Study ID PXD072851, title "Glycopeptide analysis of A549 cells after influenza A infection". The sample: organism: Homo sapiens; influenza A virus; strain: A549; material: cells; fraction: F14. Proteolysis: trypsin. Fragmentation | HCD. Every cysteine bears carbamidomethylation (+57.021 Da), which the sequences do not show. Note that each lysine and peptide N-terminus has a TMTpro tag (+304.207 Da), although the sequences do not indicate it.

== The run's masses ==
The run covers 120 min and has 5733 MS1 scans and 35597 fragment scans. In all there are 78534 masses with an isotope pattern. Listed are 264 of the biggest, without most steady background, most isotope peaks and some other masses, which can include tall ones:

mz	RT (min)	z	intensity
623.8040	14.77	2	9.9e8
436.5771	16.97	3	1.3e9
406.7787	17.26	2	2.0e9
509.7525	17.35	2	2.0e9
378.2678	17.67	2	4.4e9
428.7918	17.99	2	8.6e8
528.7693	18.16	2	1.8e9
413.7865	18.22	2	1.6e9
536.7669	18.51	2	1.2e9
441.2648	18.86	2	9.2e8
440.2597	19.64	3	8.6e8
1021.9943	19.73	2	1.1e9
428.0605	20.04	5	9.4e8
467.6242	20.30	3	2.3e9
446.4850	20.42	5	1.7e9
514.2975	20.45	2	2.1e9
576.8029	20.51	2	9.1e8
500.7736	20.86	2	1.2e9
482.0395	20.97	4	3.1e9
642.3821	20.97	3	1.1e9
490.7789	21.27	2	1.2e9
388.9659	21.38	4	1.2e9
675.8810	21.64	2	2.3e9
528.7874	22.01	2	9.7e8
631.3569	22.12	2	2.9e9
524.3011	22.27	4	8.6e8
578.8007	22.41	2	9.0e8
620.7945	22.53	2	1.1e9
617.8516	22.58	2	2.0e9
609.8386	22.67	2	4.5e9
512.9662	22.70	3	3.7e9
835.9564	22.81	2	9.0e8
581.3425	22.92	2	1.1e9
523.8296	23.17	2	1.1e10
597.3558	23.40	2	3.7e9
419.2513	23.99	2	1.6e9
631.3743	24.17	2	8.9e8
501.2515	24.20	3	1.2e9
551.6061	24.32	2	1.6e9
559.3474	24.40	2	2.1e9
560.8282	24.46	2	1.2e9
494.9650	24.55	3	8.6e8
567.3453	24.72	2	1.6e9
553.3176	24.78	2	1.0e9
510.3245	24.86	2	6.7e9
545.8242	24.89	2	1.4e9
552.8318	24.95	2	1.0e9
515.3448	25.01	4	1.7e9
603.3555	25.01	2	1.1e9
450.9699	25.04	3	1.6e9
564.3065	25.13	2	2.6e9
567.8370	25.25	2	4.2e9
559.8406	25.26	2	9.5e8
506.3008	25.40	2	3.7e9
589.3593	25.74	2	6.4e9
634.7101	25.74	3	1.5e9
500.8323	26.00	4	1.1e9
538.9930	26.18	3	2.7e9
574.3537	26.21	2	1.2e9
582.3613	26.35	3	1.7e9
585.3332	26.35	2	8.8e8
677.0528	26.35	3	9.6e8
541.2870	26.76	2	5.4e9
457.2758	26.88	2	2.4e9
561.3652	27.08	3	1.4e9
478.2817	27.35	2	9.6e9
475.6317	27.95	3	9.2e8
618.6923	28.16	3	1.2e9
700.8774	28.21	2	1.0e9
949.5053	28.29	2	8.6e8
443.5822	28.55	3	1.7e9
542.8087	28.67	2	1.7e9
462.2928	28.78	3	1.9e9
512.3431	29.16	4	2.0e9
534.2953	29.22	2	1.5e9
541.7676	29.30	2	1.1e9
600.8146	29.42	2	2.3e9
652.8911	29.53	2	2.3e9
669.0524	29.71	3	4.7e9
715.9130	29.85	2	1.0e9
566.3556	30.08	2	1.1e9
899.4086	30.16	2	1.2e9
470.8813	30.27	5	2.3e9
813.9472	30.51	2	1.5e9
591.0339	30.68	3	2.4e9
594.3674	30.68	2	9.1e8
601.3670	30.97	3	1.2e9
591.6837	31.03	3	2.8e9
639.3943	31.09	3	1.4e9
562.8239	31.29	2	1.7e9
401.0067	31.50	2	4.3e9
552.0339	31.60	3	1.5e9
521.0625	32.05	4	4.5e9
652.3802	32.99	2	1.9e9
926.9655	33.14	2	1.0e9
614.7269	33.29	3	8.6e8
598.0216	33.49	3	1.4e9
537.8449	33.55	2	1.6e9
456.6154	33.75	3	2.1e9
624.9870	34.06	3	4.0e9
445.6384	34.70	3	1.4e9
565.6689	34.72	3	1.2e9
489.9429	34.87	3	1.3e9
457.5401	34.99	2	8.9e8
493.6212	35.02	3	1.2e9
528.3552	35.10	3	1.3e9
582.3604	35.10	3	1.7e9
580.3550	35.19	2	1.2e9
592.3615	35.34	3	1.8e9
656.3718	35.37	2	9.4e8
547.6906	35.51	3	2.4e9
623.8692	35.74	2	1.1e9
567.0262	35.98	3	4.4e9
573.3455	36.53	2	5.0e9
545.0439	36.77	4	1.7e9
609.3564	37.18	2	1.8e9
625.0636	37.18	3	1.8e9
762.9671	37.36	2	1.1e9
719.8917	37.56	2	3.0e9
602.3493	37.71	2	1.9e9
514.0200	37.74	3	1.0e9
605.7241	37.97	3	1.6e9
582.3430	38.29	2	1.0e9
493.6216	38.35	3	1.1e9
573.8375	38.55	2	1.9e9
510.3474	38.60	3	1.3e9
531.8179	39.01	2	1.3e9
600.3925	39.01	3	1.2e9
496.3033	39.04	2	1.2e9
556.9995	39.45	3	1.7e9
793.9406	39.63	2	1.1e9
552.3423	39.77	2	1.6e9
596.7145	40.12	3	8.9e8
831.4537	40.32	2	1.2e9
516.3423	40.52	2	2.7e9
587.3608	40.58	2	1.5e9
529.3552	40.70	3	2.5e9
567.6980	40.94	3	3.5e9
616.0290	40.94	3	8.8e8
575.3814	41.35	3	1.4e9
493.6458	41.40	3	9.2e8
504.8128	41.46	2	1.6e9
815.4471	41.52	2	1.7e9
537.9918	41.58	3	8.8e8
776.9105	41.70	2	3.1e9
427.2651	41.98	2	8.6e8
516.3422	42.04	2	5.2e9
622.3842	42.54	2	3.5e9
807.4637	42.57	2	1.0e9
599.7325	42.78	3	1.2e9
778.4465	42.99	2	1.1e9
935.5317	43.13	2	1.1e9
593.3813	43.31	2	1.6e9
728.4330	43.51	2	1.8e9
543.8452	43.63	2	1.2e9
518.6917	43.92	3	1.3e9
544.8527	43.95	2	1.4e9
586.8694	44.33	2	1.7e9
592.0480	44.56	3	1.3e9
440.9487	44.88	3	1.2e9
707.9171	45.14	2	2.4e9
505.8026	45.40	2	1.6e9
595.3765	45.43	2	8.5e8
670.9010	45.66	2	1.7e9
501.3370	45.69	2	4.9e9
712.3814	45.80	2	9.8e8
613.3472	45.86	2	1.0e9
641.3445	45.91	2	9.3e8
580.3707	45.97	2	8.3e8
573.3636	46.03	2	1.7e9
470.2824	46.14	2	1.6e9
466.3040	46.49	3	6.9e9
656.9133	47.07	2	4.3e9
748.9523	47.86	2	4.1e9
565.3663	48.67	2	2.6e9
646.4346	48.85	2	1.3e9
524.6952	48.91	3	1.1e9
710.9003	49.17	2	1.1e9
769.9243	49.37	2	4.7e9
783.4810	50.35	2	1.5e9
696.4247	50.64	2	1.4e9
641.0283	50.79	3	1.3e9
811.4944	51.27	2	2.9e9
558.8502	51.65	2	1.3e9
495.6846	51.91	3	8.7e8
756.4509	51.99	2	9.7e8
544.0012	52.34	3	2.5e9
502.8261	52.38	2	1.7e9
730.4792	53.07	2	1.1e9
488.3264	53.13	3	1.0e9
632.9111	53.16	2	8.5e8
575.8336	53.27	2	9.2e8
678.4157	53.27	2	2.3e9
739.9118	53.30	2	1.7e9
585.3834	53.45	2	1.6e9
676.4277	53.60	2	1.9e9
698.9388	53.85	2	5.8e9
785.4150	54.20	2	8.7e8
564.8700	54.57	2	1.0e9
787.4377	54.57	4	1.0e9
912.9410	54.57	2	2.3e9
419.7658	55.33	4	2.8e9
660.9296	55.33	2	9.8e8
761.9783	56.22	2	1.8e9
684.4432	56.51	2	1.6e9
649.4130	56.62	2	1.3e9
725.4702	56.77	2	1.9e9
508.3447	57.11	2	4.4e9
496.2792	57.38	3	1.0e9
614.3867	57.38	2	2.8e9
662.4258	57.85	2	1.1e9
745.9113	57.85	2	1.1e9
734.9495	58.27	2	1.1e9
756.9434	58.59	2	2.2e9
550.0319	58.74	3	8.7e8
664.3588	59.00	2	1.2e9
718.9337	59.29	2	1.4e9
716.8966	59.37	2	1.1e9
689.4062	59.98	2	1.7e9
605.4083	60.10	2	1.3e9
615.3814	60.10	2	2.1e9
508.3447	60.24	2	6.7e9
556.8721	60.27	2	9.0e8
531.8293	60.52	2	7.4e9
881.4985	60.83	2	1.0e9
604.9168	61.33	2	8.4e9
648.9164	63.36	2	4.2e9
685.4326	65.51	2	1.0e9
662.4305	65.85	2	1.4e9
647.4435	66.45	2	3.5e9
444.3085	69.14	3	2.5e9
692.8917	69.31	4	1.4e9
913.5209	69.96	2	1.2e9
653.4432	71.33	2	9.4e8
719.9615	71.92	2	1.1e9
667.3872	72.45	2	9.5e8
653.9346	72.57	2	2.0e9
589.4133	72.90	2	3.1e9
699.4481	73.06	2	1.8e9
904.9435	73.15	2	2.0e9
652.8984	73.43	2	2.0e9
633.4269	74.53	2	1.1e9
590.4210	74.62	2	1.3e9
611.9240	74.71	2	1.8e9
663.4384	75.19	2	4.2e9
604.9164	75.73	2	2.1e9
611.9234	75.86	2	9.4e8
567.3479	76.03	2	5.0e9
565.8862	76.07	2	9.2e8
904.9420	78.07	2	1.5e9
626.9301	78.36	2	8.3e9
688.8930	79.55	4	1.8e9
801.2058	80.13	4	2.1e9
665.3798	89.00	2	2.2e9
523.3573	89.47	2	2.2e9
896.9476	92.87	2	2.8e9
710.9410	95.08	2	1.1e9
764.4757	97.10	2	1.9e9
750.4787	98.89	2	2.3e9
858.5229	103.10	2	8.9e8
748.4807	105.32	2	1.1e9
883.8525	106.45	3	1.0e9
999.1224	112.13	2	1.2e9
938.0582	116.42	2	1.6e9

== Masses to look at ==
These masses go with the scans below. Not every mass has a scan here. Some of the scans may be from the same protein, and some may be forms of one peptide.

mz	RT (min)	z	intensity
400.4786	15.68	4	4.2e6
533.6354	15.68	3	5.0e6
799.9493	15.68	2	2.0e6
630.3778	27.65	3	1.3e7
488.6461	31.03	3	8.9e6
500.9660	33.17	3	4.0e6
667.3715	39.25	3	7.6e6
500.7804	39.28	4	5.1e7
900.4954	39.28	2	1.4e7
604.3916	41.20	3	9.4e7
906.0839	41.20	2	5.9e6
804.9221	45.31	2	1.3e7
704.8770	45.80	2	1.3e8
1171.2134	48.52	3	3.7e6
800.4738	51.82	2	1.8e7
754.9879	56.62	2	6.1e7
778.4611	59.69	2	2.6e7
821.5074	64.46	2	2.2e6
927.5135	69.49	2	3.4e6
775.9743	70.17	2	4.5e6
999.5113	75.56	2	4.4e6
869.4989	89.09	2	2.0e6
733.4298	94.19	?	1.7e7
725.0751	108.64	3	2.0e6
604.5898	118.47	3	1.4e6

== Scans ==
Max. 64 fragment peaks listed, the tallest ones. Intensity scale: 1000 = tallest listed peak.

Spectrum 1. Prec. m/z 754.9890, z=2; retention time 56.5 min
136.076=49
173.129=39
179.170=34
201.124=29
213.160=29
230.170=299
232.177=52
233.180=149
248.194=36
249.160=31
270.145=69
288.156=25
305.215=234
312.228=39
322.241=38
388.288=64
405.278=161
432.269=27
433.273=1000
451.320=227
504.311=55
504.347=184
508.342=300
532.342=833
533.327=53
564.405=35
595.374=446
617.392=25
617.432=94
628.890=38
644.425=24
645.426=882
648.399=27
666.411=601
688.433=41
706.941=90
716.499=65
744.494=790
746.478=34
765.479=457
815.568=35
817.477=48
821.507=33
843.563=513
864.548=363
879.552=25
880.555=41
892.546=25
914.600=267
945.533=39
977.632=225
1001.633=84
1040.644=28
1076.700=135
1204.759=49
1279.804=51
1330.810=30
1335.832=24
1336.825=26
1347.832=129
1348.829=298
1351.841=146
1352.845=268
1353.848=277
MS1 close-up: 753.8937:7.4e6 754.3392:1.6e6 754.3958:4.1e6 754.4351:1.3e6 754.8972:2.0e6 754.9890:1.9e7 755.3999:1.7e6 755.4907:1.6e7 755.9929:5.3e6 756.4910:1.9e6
Fragment ions: 213.160 is int. VI, 305.215 is cleaved tag, 312.228 is int. VIV, 405.278 is a(1), 433.273 is b(1), 451.320 is y(1), 504.347 is a(2), 508.342 is y(2), 532.342 is b(2), 595.374 is y(3), 617.432 is a(3), 645.426 is b(3), 648.399 is y(4)-18, 666.411 is y(4), 716.499 is a(4), 744.494 is b(4), 746.478 is precursor-17^2, 765.479 is y(5), 815.568 is a(5), 843.563 is b(5), 864.548 is y(6), 914.600 is b(6), 977.632 is y(7), 1001.633 is b(7), 1040.644 is b(8)-18, 1076.700 is y(8)
Likeliest peptide: QVIVVASGK [0.99]
Likely interfering peptide: QALAEQLK, charge 2, m/z 754.97; its peaks: 504.311 is b(2), 564.405 is y(2), 617.392 is b(3), 688.433 is b(4), 817.477 is b(5), 821.507 is y(4), 892.546 is y(5), 945.533 is b(6)

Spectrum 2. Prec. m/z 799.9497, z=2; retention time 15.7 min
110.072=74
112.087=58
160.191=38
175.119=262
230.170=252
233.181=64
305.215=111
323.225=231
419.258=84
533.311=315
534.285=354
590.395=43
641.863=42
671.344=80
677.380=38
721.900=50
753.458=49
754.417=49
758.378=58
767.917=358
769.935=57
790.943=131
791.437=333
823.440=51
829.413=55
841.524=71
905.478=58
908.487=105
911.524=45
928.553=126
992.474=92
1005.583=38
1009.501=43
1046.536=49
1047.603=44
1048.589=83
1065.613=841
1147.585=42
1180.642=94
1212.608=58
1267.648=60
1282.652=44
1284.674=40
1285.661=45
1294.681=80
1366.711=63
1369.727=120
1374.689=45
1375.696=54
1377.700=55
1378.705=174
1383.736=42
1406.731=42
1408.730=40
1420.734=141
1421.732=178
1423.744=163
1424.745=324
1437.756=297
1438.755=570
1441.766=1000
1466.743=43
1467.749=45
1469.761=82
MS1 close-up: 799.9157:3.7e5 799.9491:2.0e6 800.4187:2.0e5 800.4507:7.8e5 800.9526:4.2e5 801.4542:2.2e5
Fragment ions: 110.072 is imm(H), 112.087 is imm(R-17), 175.119 is y(1), 305.215 is cleaved tag, 419.258 is b(1), 533.311 is y(6)^2, 534.285 is b(2), 590.395 is y(2)-17, 671.344 is b(3), 753.458 is y(3)-17, 758.378 is b(4), 790.943 is precursor-18^2, 791.437 is precursor-17^2, 829.413 is b(5), 841.524 is y(4), 911.524 is y(5)-17, 928.553 is y(5), 992.474 is b(6), 1047.603 is y(6)-18, 1048.589 is y(6)-17, 1065.613 is y(6), 1180.642 is y(7)
Likeliest peptide: NDHSAYKR [0.99]

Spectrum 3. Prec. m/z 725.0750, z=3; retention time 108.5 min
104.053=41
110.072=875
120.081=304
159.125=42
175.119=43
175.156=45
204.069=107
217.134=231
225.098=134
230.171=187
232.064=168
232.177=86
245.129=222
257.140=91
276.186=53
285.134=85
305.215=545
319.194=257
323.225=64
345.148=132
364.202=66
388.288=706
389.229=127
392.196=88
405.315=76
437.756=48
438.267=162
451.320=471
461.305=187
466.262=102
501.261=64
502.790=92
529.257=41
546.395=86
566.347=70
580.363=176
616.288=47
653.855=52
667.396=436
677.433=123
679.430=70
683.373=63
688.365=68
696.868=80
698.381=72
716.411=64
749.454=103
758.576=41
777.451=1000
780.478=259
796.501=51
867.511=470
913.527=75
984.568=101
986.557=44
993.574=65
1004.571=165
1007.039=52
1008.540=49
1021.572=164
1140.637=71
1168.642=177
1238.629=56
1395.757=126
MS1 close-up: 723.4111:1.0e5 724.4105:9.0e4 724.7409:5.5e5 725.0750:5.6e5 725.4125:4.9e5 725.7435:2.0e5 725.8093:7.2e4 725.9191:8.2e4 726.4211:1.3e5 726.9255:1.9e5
Fragment ions: none
Likeliest peptide: unidentified

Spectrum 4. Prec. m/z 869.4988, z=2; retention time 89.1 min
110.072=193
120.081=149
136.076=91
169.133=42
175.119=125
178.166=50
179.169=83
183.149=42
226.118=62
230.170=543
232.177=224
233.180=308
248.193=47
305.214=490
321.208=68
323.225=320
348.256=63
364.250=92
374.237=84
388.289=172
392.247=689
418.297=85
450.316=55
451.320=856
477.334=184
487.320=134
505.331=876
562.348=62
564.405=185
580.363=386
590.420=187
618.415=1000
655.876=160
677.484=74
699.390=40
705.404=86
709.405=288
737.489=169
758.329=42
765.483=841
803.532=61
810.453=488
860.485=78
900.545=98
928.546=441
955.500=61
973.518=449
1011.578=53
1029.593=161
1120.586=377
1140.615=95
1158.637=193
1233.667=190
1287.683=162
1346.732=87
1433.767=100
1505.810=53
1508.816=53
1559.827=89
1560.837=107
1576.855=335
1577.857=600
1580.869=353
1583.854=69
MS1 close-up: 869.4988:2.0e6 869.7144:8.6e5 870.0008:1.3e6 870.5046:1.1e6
Fragment ions: 120.081 is imm(F), 136.076 is imm(Y), 305.214 is cleaved tag, 364.250 is a(1), 392.247 is b(1), 451.320 is y(1), 477.334 is a(2), 487.320 is b(2)-18, 505.331 is b(2), 562.348 is y(2)-18, 580.363 is y(2), 590.420 is a(3), 618.415 is b(3), 709.405 is y(3), 737.489 is a(4), 765.483 is b(4), 810.453 is y(4), 928.546 is b(5), 955.500 is y(5)-18, 973.518 is y(5), 1011.578 is b(6)-18, 1029.593 is b(6), 1120.586 is y(6), 1158.637 is b(7), 1233.667 is y(7), 1287.683 is b(8)
Likeliest peptide: SLLFYTEEK [0.99]

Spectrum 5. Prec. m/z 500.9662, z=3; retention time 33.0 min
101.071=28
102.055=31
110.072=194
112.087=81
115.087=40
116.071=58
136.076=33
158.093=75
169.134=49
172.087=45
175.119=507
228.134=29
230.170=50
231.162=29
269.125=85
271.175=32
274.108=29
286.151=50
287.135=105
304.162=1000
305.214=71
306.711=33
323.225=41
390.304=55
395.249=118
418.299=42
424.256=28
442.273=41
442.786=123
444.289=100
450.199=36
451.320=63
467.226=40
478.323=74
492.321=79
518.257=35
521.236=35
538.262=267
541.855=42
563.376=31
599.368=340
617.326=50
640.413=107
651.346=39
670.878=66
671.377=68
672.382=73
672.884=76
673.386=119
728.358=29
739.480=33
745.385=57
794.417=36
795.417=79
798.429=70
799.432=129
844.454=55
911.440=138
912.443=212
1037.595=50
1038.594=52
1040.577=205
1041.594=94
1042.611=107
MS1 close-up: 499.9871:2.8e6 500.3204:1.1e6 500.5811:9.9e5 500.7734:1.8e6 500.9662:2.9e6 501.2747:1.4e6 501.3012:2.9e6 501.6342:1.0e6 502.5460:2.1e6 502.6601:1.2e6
Fragment ions: 101.071 is imm(Q), 102.055 is imm(E), 112.087 is imm(R-17), 158.093 is y(1)-17, 175.119 is y(1), 228.134 is int. VQ, 231.162 is b(1)^2, 271.175 is b(2)-17^2, 286.151 is y(2)-18, 287.135 is y(2)-17, 304.162 is y(2), 305.214 is cleaved tag, 424.256 is int. PVVQ, 442.786 is b(5)^2, 492.321 is b(6)^2, 518.257 is y(4), 541.855 is b(7)^2, 599.368 is b(8)^2, 617.326 is y(5), 640.413 is b(3)-17, 728.358 is y(6)-17, 739.480 is b(4)-17, 745.385 is y(6), 844.454 is y(7), 1040.577 is y(9)
Likeliest peptide: RPVVQVVDER [0.99]

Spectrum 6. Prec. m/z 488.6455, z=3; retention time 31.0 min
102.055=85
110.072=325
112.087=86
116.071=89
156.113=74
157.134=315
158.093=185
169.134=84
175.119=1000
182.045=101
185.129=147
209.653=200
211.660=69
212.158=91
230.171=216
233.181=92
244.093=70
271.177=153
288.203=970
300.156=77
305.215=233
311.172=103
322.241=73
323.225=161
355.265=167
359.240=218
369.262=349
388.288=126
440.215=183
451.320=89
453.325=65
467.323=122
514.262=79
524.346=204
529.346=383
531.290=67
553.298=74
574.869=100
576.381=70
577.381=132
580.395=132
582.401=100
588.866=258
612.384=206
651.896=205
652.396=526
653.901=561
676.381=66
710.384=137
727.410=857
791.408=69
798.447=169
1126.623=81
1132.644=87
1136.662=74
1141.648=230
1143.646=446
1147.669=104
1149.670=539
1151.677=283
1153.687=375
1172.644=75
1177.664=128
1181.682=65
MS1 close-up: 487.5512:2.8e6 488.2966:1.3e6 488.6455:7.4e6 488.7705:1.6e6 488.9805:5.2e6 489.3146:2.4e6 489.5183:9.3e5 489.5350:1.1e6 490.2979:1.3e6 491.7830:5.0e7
Fragment ions: 102.055 is imm(E), 112.087 is imm(R-17), 158.093 is y(1)-17, 175.119 is y(1), 271.177 is y(2)-17, 288.203 is y(2), 305.215 is cleaved tag, 311.172 is int. PVN, 369.262 is b(1)^2, 440.215 is int. PVNE, 467.323 is b(3)^2, 514.262 is y(4)-17, 524.346 is b(4)^2, 531.290 is y(4), 553.298 is int. PVNEL, 588.866 is b(5)^2, 710.384 is y(6)-17, 727.410 is y(6)
Likeliest peptide: KPVNELR [0.98]

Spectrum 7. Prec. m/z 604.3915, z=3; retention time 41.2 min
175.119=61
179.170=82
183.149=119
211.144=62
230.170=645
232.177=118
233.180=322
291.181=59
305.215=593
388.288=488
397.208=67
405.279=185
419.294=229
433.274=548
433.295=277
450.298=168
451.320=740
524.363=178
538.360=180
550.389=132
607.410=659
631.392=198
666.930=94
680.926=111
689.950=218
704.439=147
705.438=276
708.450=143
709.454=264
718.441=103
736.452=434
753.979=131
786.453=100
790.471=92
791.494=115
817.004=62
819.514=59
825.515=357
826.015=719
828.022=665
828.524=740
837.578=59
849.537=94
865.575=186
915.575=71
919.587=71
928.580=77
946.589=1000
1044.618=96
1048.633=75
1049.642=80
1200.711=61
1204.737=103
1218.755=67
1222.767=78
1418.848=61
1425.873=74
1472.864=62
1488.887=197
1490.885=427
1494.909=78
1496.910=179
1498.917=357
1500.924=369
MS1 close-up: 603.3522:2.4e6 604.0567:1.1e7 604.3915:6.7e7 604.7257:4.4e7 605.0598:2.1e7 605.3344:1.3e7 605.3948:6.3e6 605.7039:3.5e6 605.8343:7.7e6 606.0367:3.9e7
Fragment ions: 305.215 is cleaved tag, 397.208 is int. PIEG, 405.279 is a(1), 433.274 is b(1), 433.295 is b(2)^2, 451.320 is y(1), 538.360 is b(4)^2, 550.389 is y(2), 607.410 is y(3), 631.392 is b(6)^2, 680.926 is b(7)^2, 689.950 is y(7)^2, 718.441 is y(4)-18, 736.452 is y(4), 837.578 is a(2), 849.537 is y(5), 865.575 is b(2), 928.580 is y(6)-18, 946.589 is y(6)
Likeliest peptide: QKPIEGVK [0.99]

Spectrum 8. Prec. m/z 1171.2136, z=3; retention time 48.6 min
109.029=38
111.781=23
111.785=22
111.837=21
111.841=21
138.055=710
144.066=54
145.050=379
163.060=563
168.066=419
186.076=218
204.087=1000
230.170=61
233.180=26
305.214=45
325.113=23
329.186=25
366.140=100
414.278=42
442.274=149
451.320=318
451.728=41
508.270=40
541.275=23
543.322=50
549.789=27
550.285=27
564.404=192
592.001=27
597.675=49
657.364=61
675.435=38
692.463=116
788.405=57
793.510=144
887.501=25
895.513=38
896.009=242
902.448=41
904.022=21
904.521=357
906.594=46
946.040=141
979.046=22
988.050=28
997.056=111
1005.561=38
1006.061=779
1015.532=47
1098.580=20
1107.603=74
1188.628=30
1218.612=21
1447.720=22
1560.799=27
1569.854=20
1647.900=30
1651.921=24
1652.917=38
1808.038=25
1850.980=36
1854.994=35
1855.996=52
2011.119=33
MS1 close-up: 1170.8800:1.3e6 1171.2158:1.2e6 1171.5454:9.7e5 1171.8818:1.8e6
Fragment ions: 138.055 is HexNAc fragment oxonium, 144.066 is HexNAc fragment oxonium, 168.066 is HexNAc-2H2O oxonium, 186.076 is HexNAc-H2O oxonium, 204.087 is HexNAc oxonium, 305.214 is cleaved tag, 329.186 is b(3)^2, 366.140 is HexHexNAc oxonium, 414.278 is a(1), 442.274 is b(1), 451.320 is y(1), 451.728 is b(5)^2, 508.270 is b(6)^2, 543.322 is b(2), 549.789 is b(7)-18^2, 550.285 is b(7)-17^2, 564.404 is y(2), 657.364 is b(3), 675.435 is y(3)-17, 692.463 is y(3), 788.405 is b(4), 793.510 is y(4), 902.448 is b(5), 904.521 is Y0^2, 906.594 is y(5), 1006.061 is Y1^2, 1015.532 is b(6), 1107.603 is Y2^2, 1188.628 is Y3^2, 1808.038 is Y0, 2011.119 is Y1
Likeliest peptide: HTNMN[Glycan:HexNAc2Hex8]LTQLK at M+1 [0.90]

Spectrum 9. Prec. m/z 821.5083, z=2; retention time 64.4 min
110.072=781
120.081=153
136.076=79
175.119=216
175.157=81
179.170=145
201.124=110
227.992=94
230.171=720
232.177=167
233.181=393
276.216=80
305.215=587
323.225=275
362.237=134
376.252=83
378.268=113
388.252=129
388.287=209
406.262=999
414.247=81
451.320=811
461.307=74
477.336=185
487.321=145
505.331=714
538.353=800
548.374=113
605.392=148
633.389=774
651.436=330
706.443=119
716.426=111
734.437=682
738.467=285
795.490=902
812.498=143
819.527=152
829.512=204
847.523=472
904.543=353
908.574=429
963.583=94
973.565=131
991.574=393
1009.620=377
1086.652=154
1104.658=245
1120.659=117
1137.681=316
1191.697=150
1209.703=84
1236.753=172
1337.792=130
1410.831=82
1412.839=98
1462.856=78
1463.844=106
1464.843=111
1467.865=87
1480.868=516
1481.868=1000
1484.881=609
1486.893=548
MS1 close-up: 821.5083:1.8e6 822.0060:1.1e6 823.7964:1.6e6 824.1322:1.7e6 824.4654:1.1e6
Fragment ions: 201.124 is int. SL, 305.215 is cleaved tag, 378.268 is a(1), 406.262 is b(1), 451.320 is y(1), 477.336 is a(2), 487.321 is b(2)-18, 505.331 is b(2), 538.353 is y(2), 605.392 is a(3), 633.389 is b(3), 651.436 is y(3), 706.443 is a(4), 716.426 is b(4)-18, 734.437 is b(4), 738.467 is y(4), 795.490 is y(5), 812.498 is precursor-18^2, 819.527 is a(5), 829.512 is b(5)-18, 847.523 is b(5), 904.543 is b(6), 908.574 is y(6), 963.583 is a(7), 973.565 is b(7)-18, 991.574 is b(7), 1009.620 is y(7), 1086.652 is b(8)-18, 1104.658 is b(8), 1120.659 is y(8)-17, 1137.681 is y(8), 1191.697 is b(9), 1236.753 is y(9)
Likeliest peptide: TVQTLGSLSK [0.99]

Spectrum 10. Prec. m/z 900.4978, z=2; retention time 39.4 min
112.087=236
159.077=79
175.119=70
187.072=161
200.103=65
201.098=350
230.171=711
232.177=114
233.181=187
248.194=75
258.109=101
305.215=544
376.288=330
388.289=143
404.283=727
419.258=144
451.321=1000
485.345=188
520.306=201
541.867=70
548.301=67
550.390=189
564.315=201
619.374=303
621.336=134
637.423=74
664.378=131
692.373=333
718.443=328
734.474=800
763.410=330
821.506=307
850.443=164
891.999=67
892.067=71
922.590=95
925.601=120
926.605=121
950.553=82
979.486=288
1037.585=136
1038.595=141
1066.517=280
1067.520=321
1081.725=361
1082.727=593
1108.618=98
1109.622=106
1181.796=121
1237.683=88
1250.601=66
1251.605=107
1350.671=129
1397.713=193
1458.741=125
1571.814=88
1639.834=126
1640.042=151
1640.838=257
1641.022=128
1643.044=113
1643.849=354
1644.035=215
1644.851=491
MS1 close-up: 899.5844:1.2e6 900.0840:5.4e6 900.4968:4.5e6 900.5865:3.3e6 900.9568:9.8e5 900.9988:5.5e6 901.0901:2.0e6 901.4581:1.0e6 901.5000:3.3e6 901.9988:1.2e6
Fragment ions: 200.103 is int. GAA, 305.215 is cleaved tag, 376.288 is a(1), 404.283 is b(1), 451.321 is y(1), 550.390 is y(2), 564.315 is b(2), 621.336 is b(3), 637.423 is y(3), 664.378 is a(4), 692.373 is b(4), 734.474 is y(4), 763.410 is b(5), 821.506 is y(5), 850.443 is b(6), 950.553 is y(6), 979.486 is b(7), 1037.585 is y(7), 1038.595 is y(7) isotope, 1066.517 is b(8), 1067.520 is b(8) isotope, 1108.618 is y(8), 1109.622 is y(8) isotope, 1250.601 is b(10)
Likeliest peptide: VCGAASESPSVK [0.99]

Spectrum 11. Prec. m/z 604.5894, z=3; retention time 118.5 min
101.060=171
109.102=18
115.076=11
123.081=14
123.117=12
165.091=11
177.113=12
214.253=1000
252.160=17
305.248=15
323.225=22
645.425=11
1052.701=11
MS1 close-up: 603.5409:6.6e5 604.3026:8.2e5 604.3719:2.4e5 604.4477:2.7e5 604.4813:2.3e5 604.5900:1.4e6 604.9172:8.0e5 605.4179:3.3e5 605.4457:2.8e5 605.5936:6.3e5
Fragment ions: none
Likeliest peptide: unknown

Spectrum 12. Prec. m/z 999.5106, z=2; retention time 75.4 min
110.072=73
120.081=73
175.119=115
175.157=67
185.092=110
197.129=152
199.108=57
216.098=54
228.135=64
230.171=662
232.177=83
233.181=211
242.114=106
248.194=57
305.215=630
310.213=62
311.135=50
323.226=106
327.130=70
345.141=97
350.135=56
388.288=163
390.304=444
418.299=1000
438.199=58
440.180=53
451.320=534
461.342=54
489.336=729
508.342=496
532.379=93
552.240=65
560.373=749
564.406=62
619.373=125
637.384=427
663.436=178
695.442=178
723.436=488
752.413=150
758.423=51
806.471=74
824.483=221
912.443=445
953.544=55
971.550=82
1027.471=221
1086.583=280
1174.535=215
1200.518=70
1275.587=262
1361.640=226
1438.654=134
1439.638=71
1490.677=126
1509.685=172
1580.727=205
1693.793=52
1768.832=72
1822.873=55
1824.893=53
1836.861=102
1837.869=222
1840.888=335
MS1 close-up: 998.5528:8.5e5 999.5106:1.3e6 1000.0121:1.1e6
Fragment ions: 120.081 is imm(F), 305.215 is cleaved tag, 390.304 is a(1), 418.299 is b(1), 451.320 is y(1), 461.342 is a(2), 489.336 is b(2), 508.342 is y(2), 532.379 is a(3), 560.373 is b(3), 619.373 is y(3)-18, 637.384 is y(3), 695.442 is a(4), 723.436 is b(4), 752.413 is y(4), 806.471 is b(5)-18, 824.483 is b(5), 912.443 is y(5), 953.544 is b(6)-18, 971.550 is b(6), 1027.471 is y(6), 1086.583 is b(7), 1174.535 is y(7), 1275.587 is y(8), 1361.640 is b(9), 1438.654 is y(9), 1490.677 is b(10), 1509.685 is y(10), 1580.727 is y(11)
Likeliest peptide: LAAYTFDCDEGK [0.99]

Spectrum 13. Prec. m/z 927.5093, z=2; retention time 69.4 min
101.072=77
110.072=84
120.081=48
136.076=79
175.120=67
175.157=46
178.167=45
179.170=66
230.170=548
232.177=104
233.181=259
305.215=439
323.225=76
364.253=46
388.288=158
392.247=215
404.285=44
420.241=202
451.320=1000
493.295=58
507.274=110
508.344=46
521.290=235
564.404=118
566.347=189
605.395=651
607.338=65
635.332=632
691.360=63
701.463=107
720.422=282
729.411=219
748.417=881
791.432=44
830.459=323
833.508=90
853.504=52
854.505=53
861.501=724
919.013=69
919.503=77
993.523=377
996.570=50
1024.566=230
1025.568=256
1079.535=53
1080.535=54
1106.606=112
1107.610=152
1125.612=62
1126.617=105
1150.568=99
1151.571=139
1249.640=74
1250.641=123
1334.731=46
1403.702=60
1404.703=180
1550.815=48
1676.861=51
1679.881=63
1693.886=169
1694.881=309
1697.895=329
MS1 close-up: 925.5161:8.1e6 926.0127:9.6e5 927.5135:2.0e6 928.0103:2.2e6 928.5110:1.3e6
Fragment ions: 136.076 is imm(Y), 305.215 is cleaved tag, 364.253 is a(1), 392.247 is b(1), 451.320 is y(1), 493.295 is a(2), 521.290 is b(2), 566.347 is y(2), 607.338 is a(3), 635.332 is b(3), 720.422 is a(4), 729.411 is y(3), 748.417 is b(4), 830.459 is y(4), 833.508 is a(5), 861.501 is b(5), 993.523 is y(5), 996.570 is a(6), 1024.566 is b(6), 1025.568 is b(6) isotope, 1106.606 is y(6), 1107.610 is b(7)-18, 1125.612 is b(7), 1403.702 is b(9)
Likeliest peptide: SENLIYTYDK [0.99]

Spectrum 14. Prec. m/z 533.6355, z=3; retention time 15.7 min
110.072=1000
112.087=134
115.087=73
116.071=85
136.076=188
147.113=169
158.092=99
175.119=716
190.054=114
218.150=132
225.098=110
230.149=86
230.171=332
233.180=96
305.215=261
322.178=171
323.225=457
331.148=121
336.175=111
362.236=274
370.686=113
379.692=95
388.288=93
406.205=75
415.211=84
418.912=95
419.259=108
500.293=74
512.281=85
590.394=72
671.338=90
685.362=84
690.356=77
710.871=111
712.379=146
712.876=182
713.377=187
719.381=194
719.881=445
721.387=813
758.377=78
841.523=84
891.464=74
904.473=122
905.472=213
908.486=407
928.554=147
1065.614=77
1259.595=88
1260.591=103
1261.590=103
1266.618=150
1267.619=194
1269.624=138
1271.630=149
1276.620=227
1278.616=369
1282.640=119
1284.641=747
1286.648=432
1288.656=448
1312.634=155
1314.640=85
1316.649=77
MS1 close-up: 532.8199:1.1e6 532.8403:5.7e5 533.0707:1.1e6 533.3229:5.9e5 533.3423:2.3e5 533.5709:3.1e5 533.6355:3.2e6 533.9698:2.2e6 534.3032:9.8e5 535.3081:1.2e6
The same neutral mass as scan 2, in a different charge state and at about the same time. The peaks in common include scan 2's b(1), b(3), b(4), y(1), y(4), y(5) and y(6).
Fragment ions: 110.072 is imm(H), 112.087 is imm(R-17), 136.076 is imm(Y), 158.092 is y(1)-17, 175.119 is y(1), 305.215 is cleaved tag, 336.175 is b(3)^2, 370.686 is b(4)-18^2, 379.692 is b(4)^2, 406.205 is b(5)-18^2, 415.211 is b(5)^2, 419.259 is b(1), 590.394 is y(2)-17, 671.338 is b(3), 758.377 is b(4), 841.523 is y(4), 928.554 is y(5), 1065.614 is y(6)
Likeliest peptide: NDHSAYKR [0.99]

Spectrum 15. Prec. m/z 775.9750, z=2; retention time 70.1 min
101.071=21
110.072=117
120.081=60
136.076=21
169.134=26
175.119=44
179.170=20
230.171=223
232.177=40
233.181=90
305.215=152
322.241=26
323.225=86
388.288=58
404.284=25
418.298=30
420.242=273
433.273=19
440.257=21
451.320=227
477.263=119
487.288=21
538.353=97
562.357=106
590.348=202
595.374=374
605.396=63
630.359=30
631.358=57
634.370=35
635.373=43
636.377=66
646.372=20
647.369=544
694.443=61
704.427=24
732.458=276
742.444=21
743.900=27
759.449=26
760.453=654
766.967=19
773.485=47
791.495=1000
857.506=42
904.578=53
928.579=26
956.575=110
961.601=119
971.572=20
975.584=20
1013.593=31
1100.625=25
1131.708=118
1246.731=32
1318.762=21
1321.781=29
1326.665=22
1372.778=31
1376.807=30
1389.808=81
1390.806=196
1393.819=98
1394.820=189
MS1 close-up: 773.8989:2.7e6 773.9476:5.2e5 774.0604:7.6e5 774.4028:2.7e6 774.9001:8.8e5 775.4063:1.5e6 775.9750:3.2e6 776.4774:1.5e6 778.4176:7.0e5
Fragment ions: 305.215 is cleaved tag, 420.242 is b(1), 451.320 is y(1), 477.263 is b(2), 538.353 is y(2), 562.357 is a(3), 590.348 is b(3), 595.374 is y(3), 647.369 is b(4), 694.443 is y(4), 732.458 is a(5), 742.444 is b(5)-18, 760.453 is b(5), 766.967 is precursor-18^2, 773.485 is y(5)-18, 791.495 is y(5), 857.506 is b(6), 904.578 is y(6), 928.579 is a(7), 956.575 is b(7), 961.601 is y(7), 1013.593 is b(8), 1100.625 is b(9), 1131.708 is y(9)
Likeliest peptide: DGLGLPVGSK [0.99]

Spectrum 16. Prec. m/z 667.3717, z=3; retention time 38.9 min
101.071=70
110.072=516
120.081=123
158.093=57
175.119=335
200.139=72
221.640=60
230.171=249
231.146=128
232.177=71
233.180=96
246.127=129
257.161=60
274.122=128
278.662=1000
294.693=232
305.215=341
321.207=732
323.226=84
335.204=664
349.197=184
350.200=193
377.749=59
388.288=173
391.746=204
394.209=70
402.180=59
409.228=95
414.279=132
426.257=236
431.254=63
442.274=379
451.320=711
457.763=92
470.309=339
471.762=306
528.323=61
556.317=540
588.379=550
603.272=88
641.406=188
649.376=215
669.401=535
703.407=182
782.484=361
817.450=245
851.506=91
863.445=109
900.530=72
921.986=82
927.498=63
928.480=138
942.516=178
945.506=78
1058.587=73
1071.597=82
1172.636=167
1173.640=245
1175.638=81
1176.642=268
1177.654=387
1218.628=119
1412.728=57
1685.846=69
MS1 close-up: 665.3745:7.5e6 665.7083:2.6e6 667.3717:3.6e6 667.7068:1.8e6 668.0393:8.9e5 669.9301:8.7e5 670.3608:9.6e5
Fragment ions: 101.071 is imm(Q), 110.072 is imm(H), 221.640 is b(1)^2, 246.127 is int. IC-28, 274.122 is int. IC, 278.662 is b(2)^2, 294.693 is y(2)^2, 305.215 is cleaved tag, 335.204 is b(3)^2, 391.746 is b(4)^2, 402.180 is int. CLQ, 409.228 is y(4)^2, 414.279 is a(1), 442.274 is b(1), 451.320 is y(1), 471.762 is b(5)^2, 528.323 is a(2), 556.317 is b(2), 588.379 is y(2), 641.406 is a(3), 669.401 is b(3), 703.407 is y(3), 782.484 is b(4), 817.450 is y(4), 927.498 is y(5)-18, 928.480 is y(5)-17, 942.516 is b(5), 945.506 is y(5), 1058.587 is y(6), 1218.628 is y(7), 1412.728 is b(9)
Likeliest peptide: HNIICLQNDHK [0.99]

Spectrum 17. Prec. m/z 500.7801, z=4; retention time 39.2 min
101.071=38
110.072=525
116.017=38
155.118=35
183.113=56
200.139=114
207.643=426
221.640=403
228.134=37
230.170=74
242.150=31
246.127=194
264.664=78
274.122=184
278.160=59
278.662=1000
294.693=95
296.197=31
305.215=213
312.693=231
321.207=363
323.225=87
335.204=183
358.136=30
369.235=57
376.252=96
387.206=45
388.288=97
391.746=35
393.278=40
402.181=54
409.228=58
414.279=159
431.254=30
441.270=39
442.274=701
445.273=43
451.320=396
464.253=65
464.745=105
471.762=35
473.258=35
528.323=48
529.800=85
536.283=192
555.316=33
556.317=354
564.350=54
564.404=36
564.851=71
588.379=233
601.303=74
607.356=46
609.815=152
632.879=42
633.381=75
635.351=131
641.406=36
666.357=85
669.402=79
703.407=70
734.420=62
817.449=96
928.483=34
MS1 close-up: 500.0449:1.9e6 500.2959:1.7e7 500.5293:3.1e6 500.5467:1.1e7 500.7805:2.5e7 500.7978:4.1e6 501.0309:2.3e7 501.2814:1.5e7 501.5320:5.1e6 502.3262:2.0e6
The same neutral mass as scan 16, at another charge and at about the same time. Shared peaks include scan 16's b(4)^2, b(5)^2, y(1), y(2), y(2)^2, y(3), y(4) and y(4)^2.
Fragment ions: 101.071 is imm(Q), 110.072 is imm(H), 200.139 is int. NI-28, 221.640 is b(1)^2, 228.134 is int. NI, 242.150 is int. LQ, 246.127 is int. IC-28, 274.122 is int. IC, 278.662 is b(2)^2, 294.693 is y(2)^2, 305.215 is cleaved tag, 335.204 is b(3)^2, 358.136 is int. QND, 387.206 is int. IIC, 391.746 is b(4)^2, 402.181 is int. CLQ, 409.228 is y(4)^2, 414.279 is a(1), 442.274 is b(1), 451.320 is y(1), 464.253 is y(5)-18^2, 464.745 is y(5)-17^2, 471.762 is b(5)^2, 473.258 is y(5)^2, 528.323 is a(2), 529.800 is y(6)^2, 556.317 is b(2), 588.379 is y(2), 601.303 is y(7)-17^2, 609.815 is y(7)^2, 641.406 is a(3), 666.357 is y(8)^2, 669.402 is b(3), 703.407 is y(3), 817.449 is y(4), 928.483 is y(5)-17
Likeliest peptide: HNIICLQNDHK [0.99]

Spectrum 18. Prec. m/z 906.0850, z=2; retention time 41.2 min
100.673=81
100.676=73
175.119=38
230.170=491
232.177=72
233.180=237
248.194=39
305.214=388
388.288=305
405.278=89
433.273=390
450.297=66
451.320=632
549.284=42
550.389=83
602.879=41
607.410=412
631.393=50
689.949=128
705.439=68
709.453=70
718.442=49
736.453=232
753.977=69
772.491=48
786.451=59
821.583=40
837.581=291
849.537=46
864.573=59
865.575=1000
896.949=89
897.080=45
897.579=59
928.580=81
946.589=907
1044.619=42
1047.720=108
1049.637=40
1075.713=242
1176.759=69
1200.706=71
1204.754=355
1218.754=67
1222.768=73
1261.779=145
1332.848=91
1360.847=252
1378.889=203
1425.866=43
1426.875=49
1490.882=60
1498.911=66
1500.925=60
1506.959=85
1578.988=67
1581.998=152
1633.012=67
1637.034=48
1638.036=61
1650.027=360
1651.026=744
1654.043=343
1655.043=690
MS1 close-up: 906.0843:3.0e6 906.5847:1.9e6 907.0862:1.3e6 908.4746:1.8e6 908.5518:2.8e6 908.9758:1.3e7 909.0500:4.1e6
Same neutral mass as scan 7, in a different charge state and at about the same time. Shared peaks include scan 7's b(6)^2, y(1), y(2), y(3), y(4), y(5), y(6) and y(7)^2.
Fragment ions: 305.214 is cleaved tag, 405.278 is a(1), 433.273 is b(1), 451.320 is y(1), 550.389 is y(2), 602.879 is b(5)^2, 607.410 is y(3), 631.393 is b(6)^2, 689.949 is y(7)^2, 718.442 is y(4)-18, 736.453 is y(4), 772.491 is int. KPIE, 837.581 is a(2), 849.537 is y(5), 865.575 is b(2), 897.080 is precursor-18^2, 897.579 is precursor-18^2 isotope, 928.580 is y(6)-18, 946.589 is y(6), 1047.720 is a(4), 1075.713 is b(4), 1176.759 is a(5), 1204.754 is b(5), 1261.779 is b(6), 1332.848 is a(7), 1360.847 is b(7), 1378.889 is y(7)
Likeliest peptide: QKPIEGVK [0.99]

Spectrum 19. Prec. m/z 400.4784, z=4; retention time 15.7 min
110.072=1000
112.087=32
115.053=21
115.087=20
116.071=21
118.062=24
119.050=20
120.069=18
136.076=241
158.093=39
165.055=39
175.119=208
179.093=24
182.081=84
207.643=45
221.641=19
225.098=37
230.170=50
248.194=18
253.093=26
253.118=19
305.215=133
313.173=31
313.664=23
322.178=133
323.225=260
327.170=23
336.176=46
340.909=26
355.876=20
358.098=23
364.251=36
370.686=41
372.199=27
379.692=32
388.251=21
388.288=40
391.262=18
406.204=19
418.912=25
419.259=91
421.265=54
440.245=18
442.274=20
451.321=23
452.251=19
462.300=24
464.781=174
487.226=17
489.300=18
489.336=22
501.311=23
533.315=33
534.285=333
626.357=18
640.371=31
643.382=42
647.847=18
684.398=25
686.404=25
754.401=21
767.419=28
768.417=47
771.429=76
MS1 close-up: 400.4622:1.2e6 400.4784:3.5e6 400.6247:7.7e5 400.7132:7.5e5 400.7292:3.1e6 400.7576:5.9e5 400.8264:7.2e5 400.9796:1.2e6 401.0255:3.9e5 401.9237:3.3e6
The same neutral mass as scan 14, at another charge and at about the same time. Recurring here: that scan's b(1), b(3)^2, b(4)^2 and y(1).
Fragment ions: 110.072 is imm(H), 112.087 is imm(R-17), 136.076 is imm(Y), 158.093 is y(1)-17, 175.119 is y(1), 225.098 is int. HS, 253.093 is int. DH, 305.215 is cleaved tag, 327.170 is b(3)-18^2, 336.176 is b(3)^2, 355.876 is y(6)^3, 370.686 is b(4)-18^2, 379.692 is b(4)^2, 391.262 is a(1), 406.204 is b(5)-18^2, 419.259 is b(1), 421.265 is y(4)^2, 464.781 is y(5)^2, 533.315 is y(6)^2, 534.285 is b(2)
Likeliest peptide: NDHSAYKR [0.95]

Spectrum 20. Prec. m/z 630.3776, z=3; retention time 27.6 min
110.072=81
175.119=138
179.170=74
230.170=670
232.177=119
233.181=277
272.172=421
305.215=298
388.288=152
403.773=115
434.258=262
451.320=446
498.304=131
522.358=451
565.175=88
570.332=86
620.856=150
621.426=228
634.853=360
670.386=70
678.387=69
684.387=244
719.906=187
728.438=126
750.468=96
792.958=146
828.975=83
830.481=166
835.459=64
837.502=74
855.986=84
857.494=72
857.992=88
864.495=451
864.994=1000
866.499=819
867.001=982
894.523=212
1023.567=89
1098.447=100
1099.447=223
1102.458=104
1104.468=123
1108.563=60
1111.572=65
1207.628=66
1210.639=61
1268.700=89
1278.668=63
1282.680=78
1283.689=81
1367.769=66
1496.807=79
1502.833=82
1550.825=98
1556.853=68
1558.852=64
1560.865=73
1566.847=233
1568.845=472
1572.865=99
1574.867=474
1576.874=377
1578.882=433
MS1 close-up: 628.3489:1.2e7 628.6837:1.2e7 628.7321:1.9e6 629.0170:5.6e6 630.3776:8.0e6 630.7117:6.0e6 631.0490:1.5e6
Fragment ions: 305.215 is cleaved tag, 434.258 is b(1), 451.320 is y(1), 498.304 is b(3)^2, 522.358 is y(2), 570.332 is b(5)^2, 621.426 is y(3), 634.853 is b(6)^2, 684.387 is b(7)^2, 719.906 is b(8)^2, 728.438 is y(8)^2, 750.468 is y(4), 837.502 is y(5), 894.523 is y(6), 1023.567 is y(7), 1268.700 is b(6), 1367.769 is b(7)
Likeliest peptide: EKEGSEVAK [0.99]

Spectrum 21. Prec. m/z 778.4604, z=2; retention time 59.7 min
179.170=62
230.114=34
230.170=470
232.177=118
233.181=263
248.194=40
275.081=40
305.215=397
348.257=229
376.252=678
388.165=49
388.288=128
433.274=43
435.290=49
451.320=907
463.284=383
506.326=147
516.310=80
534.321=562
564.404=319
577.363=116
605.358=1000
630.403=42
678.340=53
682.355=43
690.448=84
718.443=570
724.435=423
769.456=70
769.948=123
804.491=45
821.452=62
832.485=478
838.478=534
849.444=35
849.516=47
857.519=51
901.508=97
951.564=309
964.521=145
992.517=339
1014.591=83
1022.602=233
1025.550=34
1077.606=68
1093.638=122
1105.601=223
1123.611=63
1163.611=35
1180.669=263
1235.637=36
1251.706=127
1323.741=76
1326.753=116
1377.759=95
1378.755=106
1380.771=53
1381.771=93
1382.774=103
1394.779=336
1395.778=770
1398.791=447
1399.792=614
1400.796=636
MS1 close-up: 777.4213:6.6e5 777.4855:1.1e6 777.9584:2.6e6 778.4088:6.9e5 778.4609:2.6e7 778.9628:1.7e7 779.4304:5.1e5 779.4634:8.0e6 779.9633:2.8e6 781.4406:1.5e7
Fragment ions: 230.114 is int. SAA, 275.081 is int. NC, 305.215 is cleaved tag, 348.257 is a(1), 376.252 is b(1), 388.165 is int. LNC, 435.290 is a(2), 451.320 is y(1), 463.284 is b(2), 506.326 is a(3), 516.310 is b(3)-18, 534.321 is b(3), 564.404 is y(2), 577.363 is a(4), 605.358 is b(4), 690.448 is a(5), 718.443 is b(5), 724.435 is y(3), 769.456 is precursor-18^2, 769.948 is precursor-17^2, 804.491 is a(6), 821.452 is y(4)-17, 832.485 is b(6), 838.478 is y(4), 951.564 is y(5), 964.521 is a(7), 992.517 is b(7), 1022.602 is y(6), 1077.606 is a(8), 1093.638 is y(7), 1105.601 is b(8), 1180.669 is y(8)
Likeliest peptide: ASAALNCLK [0.99]

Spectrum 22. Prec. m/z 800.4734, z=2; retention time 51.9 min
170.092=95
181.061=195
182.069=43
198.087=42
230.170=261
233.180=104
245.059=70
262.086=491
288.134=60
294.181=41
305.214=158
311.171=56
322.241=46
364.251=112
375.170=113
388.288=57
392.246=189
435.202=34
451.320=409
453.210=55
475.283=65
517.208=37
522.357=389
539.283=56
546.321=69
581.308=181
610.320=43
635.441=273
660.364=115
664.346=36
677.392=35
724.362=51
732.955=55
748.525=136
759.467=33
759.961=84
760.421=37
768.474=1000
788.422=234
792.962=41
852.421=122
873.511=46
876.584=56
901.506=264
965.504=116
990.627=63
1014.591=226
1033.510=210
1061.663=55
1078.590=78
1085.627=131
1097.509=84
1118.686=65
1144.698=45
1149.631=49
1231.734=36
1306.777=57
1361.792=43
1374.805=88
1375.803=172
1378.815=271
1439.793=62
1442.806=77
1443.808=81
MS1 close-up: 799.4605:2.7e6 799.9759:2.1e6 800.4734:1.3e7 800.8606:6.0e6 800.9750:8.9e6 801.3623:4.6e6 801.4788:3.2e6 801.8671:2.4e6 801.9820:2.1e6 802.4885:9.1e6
Fragment ions: 305.214 is cleaved tag, 364.251 is a(1), 392.246 is b(1), 451.320 is y(1), 475.283 is b(2)-64, 522.357 is y(2), 539.283 is b(2), 546.321 is b(3)-64, 610.320 is b(3), 635.441 is y(3), 660.364 is b(4)-64, 724.362 is b(4), 748.525 is y(4), 768.474 is precursor-64^2, 788.422 is b(5)-64, 852.421 is b(5), 876.584 is y(5), 901.506 is b(6)-64, 965.504 is b(6), 990.627 is y(6), 1014.591 is b(7)-64, 1061.663 is y(7), 1078.590 is b(7), 1085.627 is b(8)-64, 1144.698 is y(8)-64, 1149.631 is b(8)
Likeliest peptide: SM[Oxidation]ANQLLAK [0.99]

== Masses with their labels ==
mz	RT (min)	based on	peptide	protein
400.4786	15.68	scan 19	NDHSAYKR	CYFIP2 (or a close relative)
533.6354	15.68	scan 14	NDHSAYKR	CYFIP2 (or a close relative)
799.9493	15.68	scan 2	NDHSAYKR	CYFIP2 (or a close relative)
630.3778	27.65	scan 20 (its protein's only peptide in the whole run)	EKEGSEVAK	VPS53 (rests on one peptide)
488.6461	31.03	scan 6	KPVNELR	TGFBRAP1
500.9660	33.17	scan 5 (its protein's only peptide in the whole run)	RPVVQVVDER	KIF18B (rests on one peptide)
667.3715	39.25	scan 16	HNIICLQNDHK	PSMD9
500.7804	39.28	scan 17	HNIICLQNDHK	PSMD9
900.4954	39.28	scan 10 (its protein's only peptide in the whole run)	VCGAASESPSVK	OXNAD1 (rests on one peptide)
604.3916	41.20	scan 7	QKPIEGVK	NUBPL
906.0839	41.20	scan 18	QKPIEGVK	NUBPL
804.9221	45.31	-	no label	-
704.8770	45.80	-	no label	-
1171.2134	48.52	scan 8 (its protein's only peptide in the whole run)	HTNMN[Glycan:HexNAc2Hex8]LTQLK at M+1	PON2 (rests on one peptide)
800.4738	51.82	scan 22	SM[Oxidation]ANQLLAK	MICAL2
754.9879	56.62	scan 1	QVIVVASGK	NUBPL
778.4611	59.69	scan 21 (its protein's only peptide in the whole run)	ASAALNCLK	RICTOR (rests on one peptide)
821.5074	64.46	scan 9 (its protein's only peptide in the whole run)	TVQTLGSLSK	RASA3 (rests on one peptide)
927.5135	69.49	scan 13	SENLIYTYDK	TGFBRAP1
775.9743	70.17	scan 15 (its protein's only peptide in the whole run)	DGLGLPVGSK	TRERF1 (rests on one peptide)
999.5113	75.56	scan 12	LAAYTFDCDEGK	MICAL2
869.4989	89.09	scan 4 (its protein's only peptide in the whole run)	SLLFYTEEK	TECPR2 (rests on one peptide)
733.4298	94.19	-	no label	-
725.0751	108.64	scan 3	no label	-
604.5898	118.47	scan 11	no label	-

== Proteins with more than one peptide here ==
- Scans 1, 7 and 18: 2 peptides of Iron-sulfur cluster transfer protein NUBPL (NUBPL, Q8TB37). These scans cover residues 60-76 of its 319 residues.
- Scans 6 and 13: 2 peptides of Transforming growth factor-beta receptor-associated protein 1 (TGFBRAP1, Q8WUH2). These scans cover residues 77-83 and 793-802 of its 860 residues.
- Scans 12 and 22: 2 peptides of [F-actin]-monooxygenase MICAL2 (MICAL2, O94851). These scans cover residues 717-725 and 1038-1049 of its 1957 residues.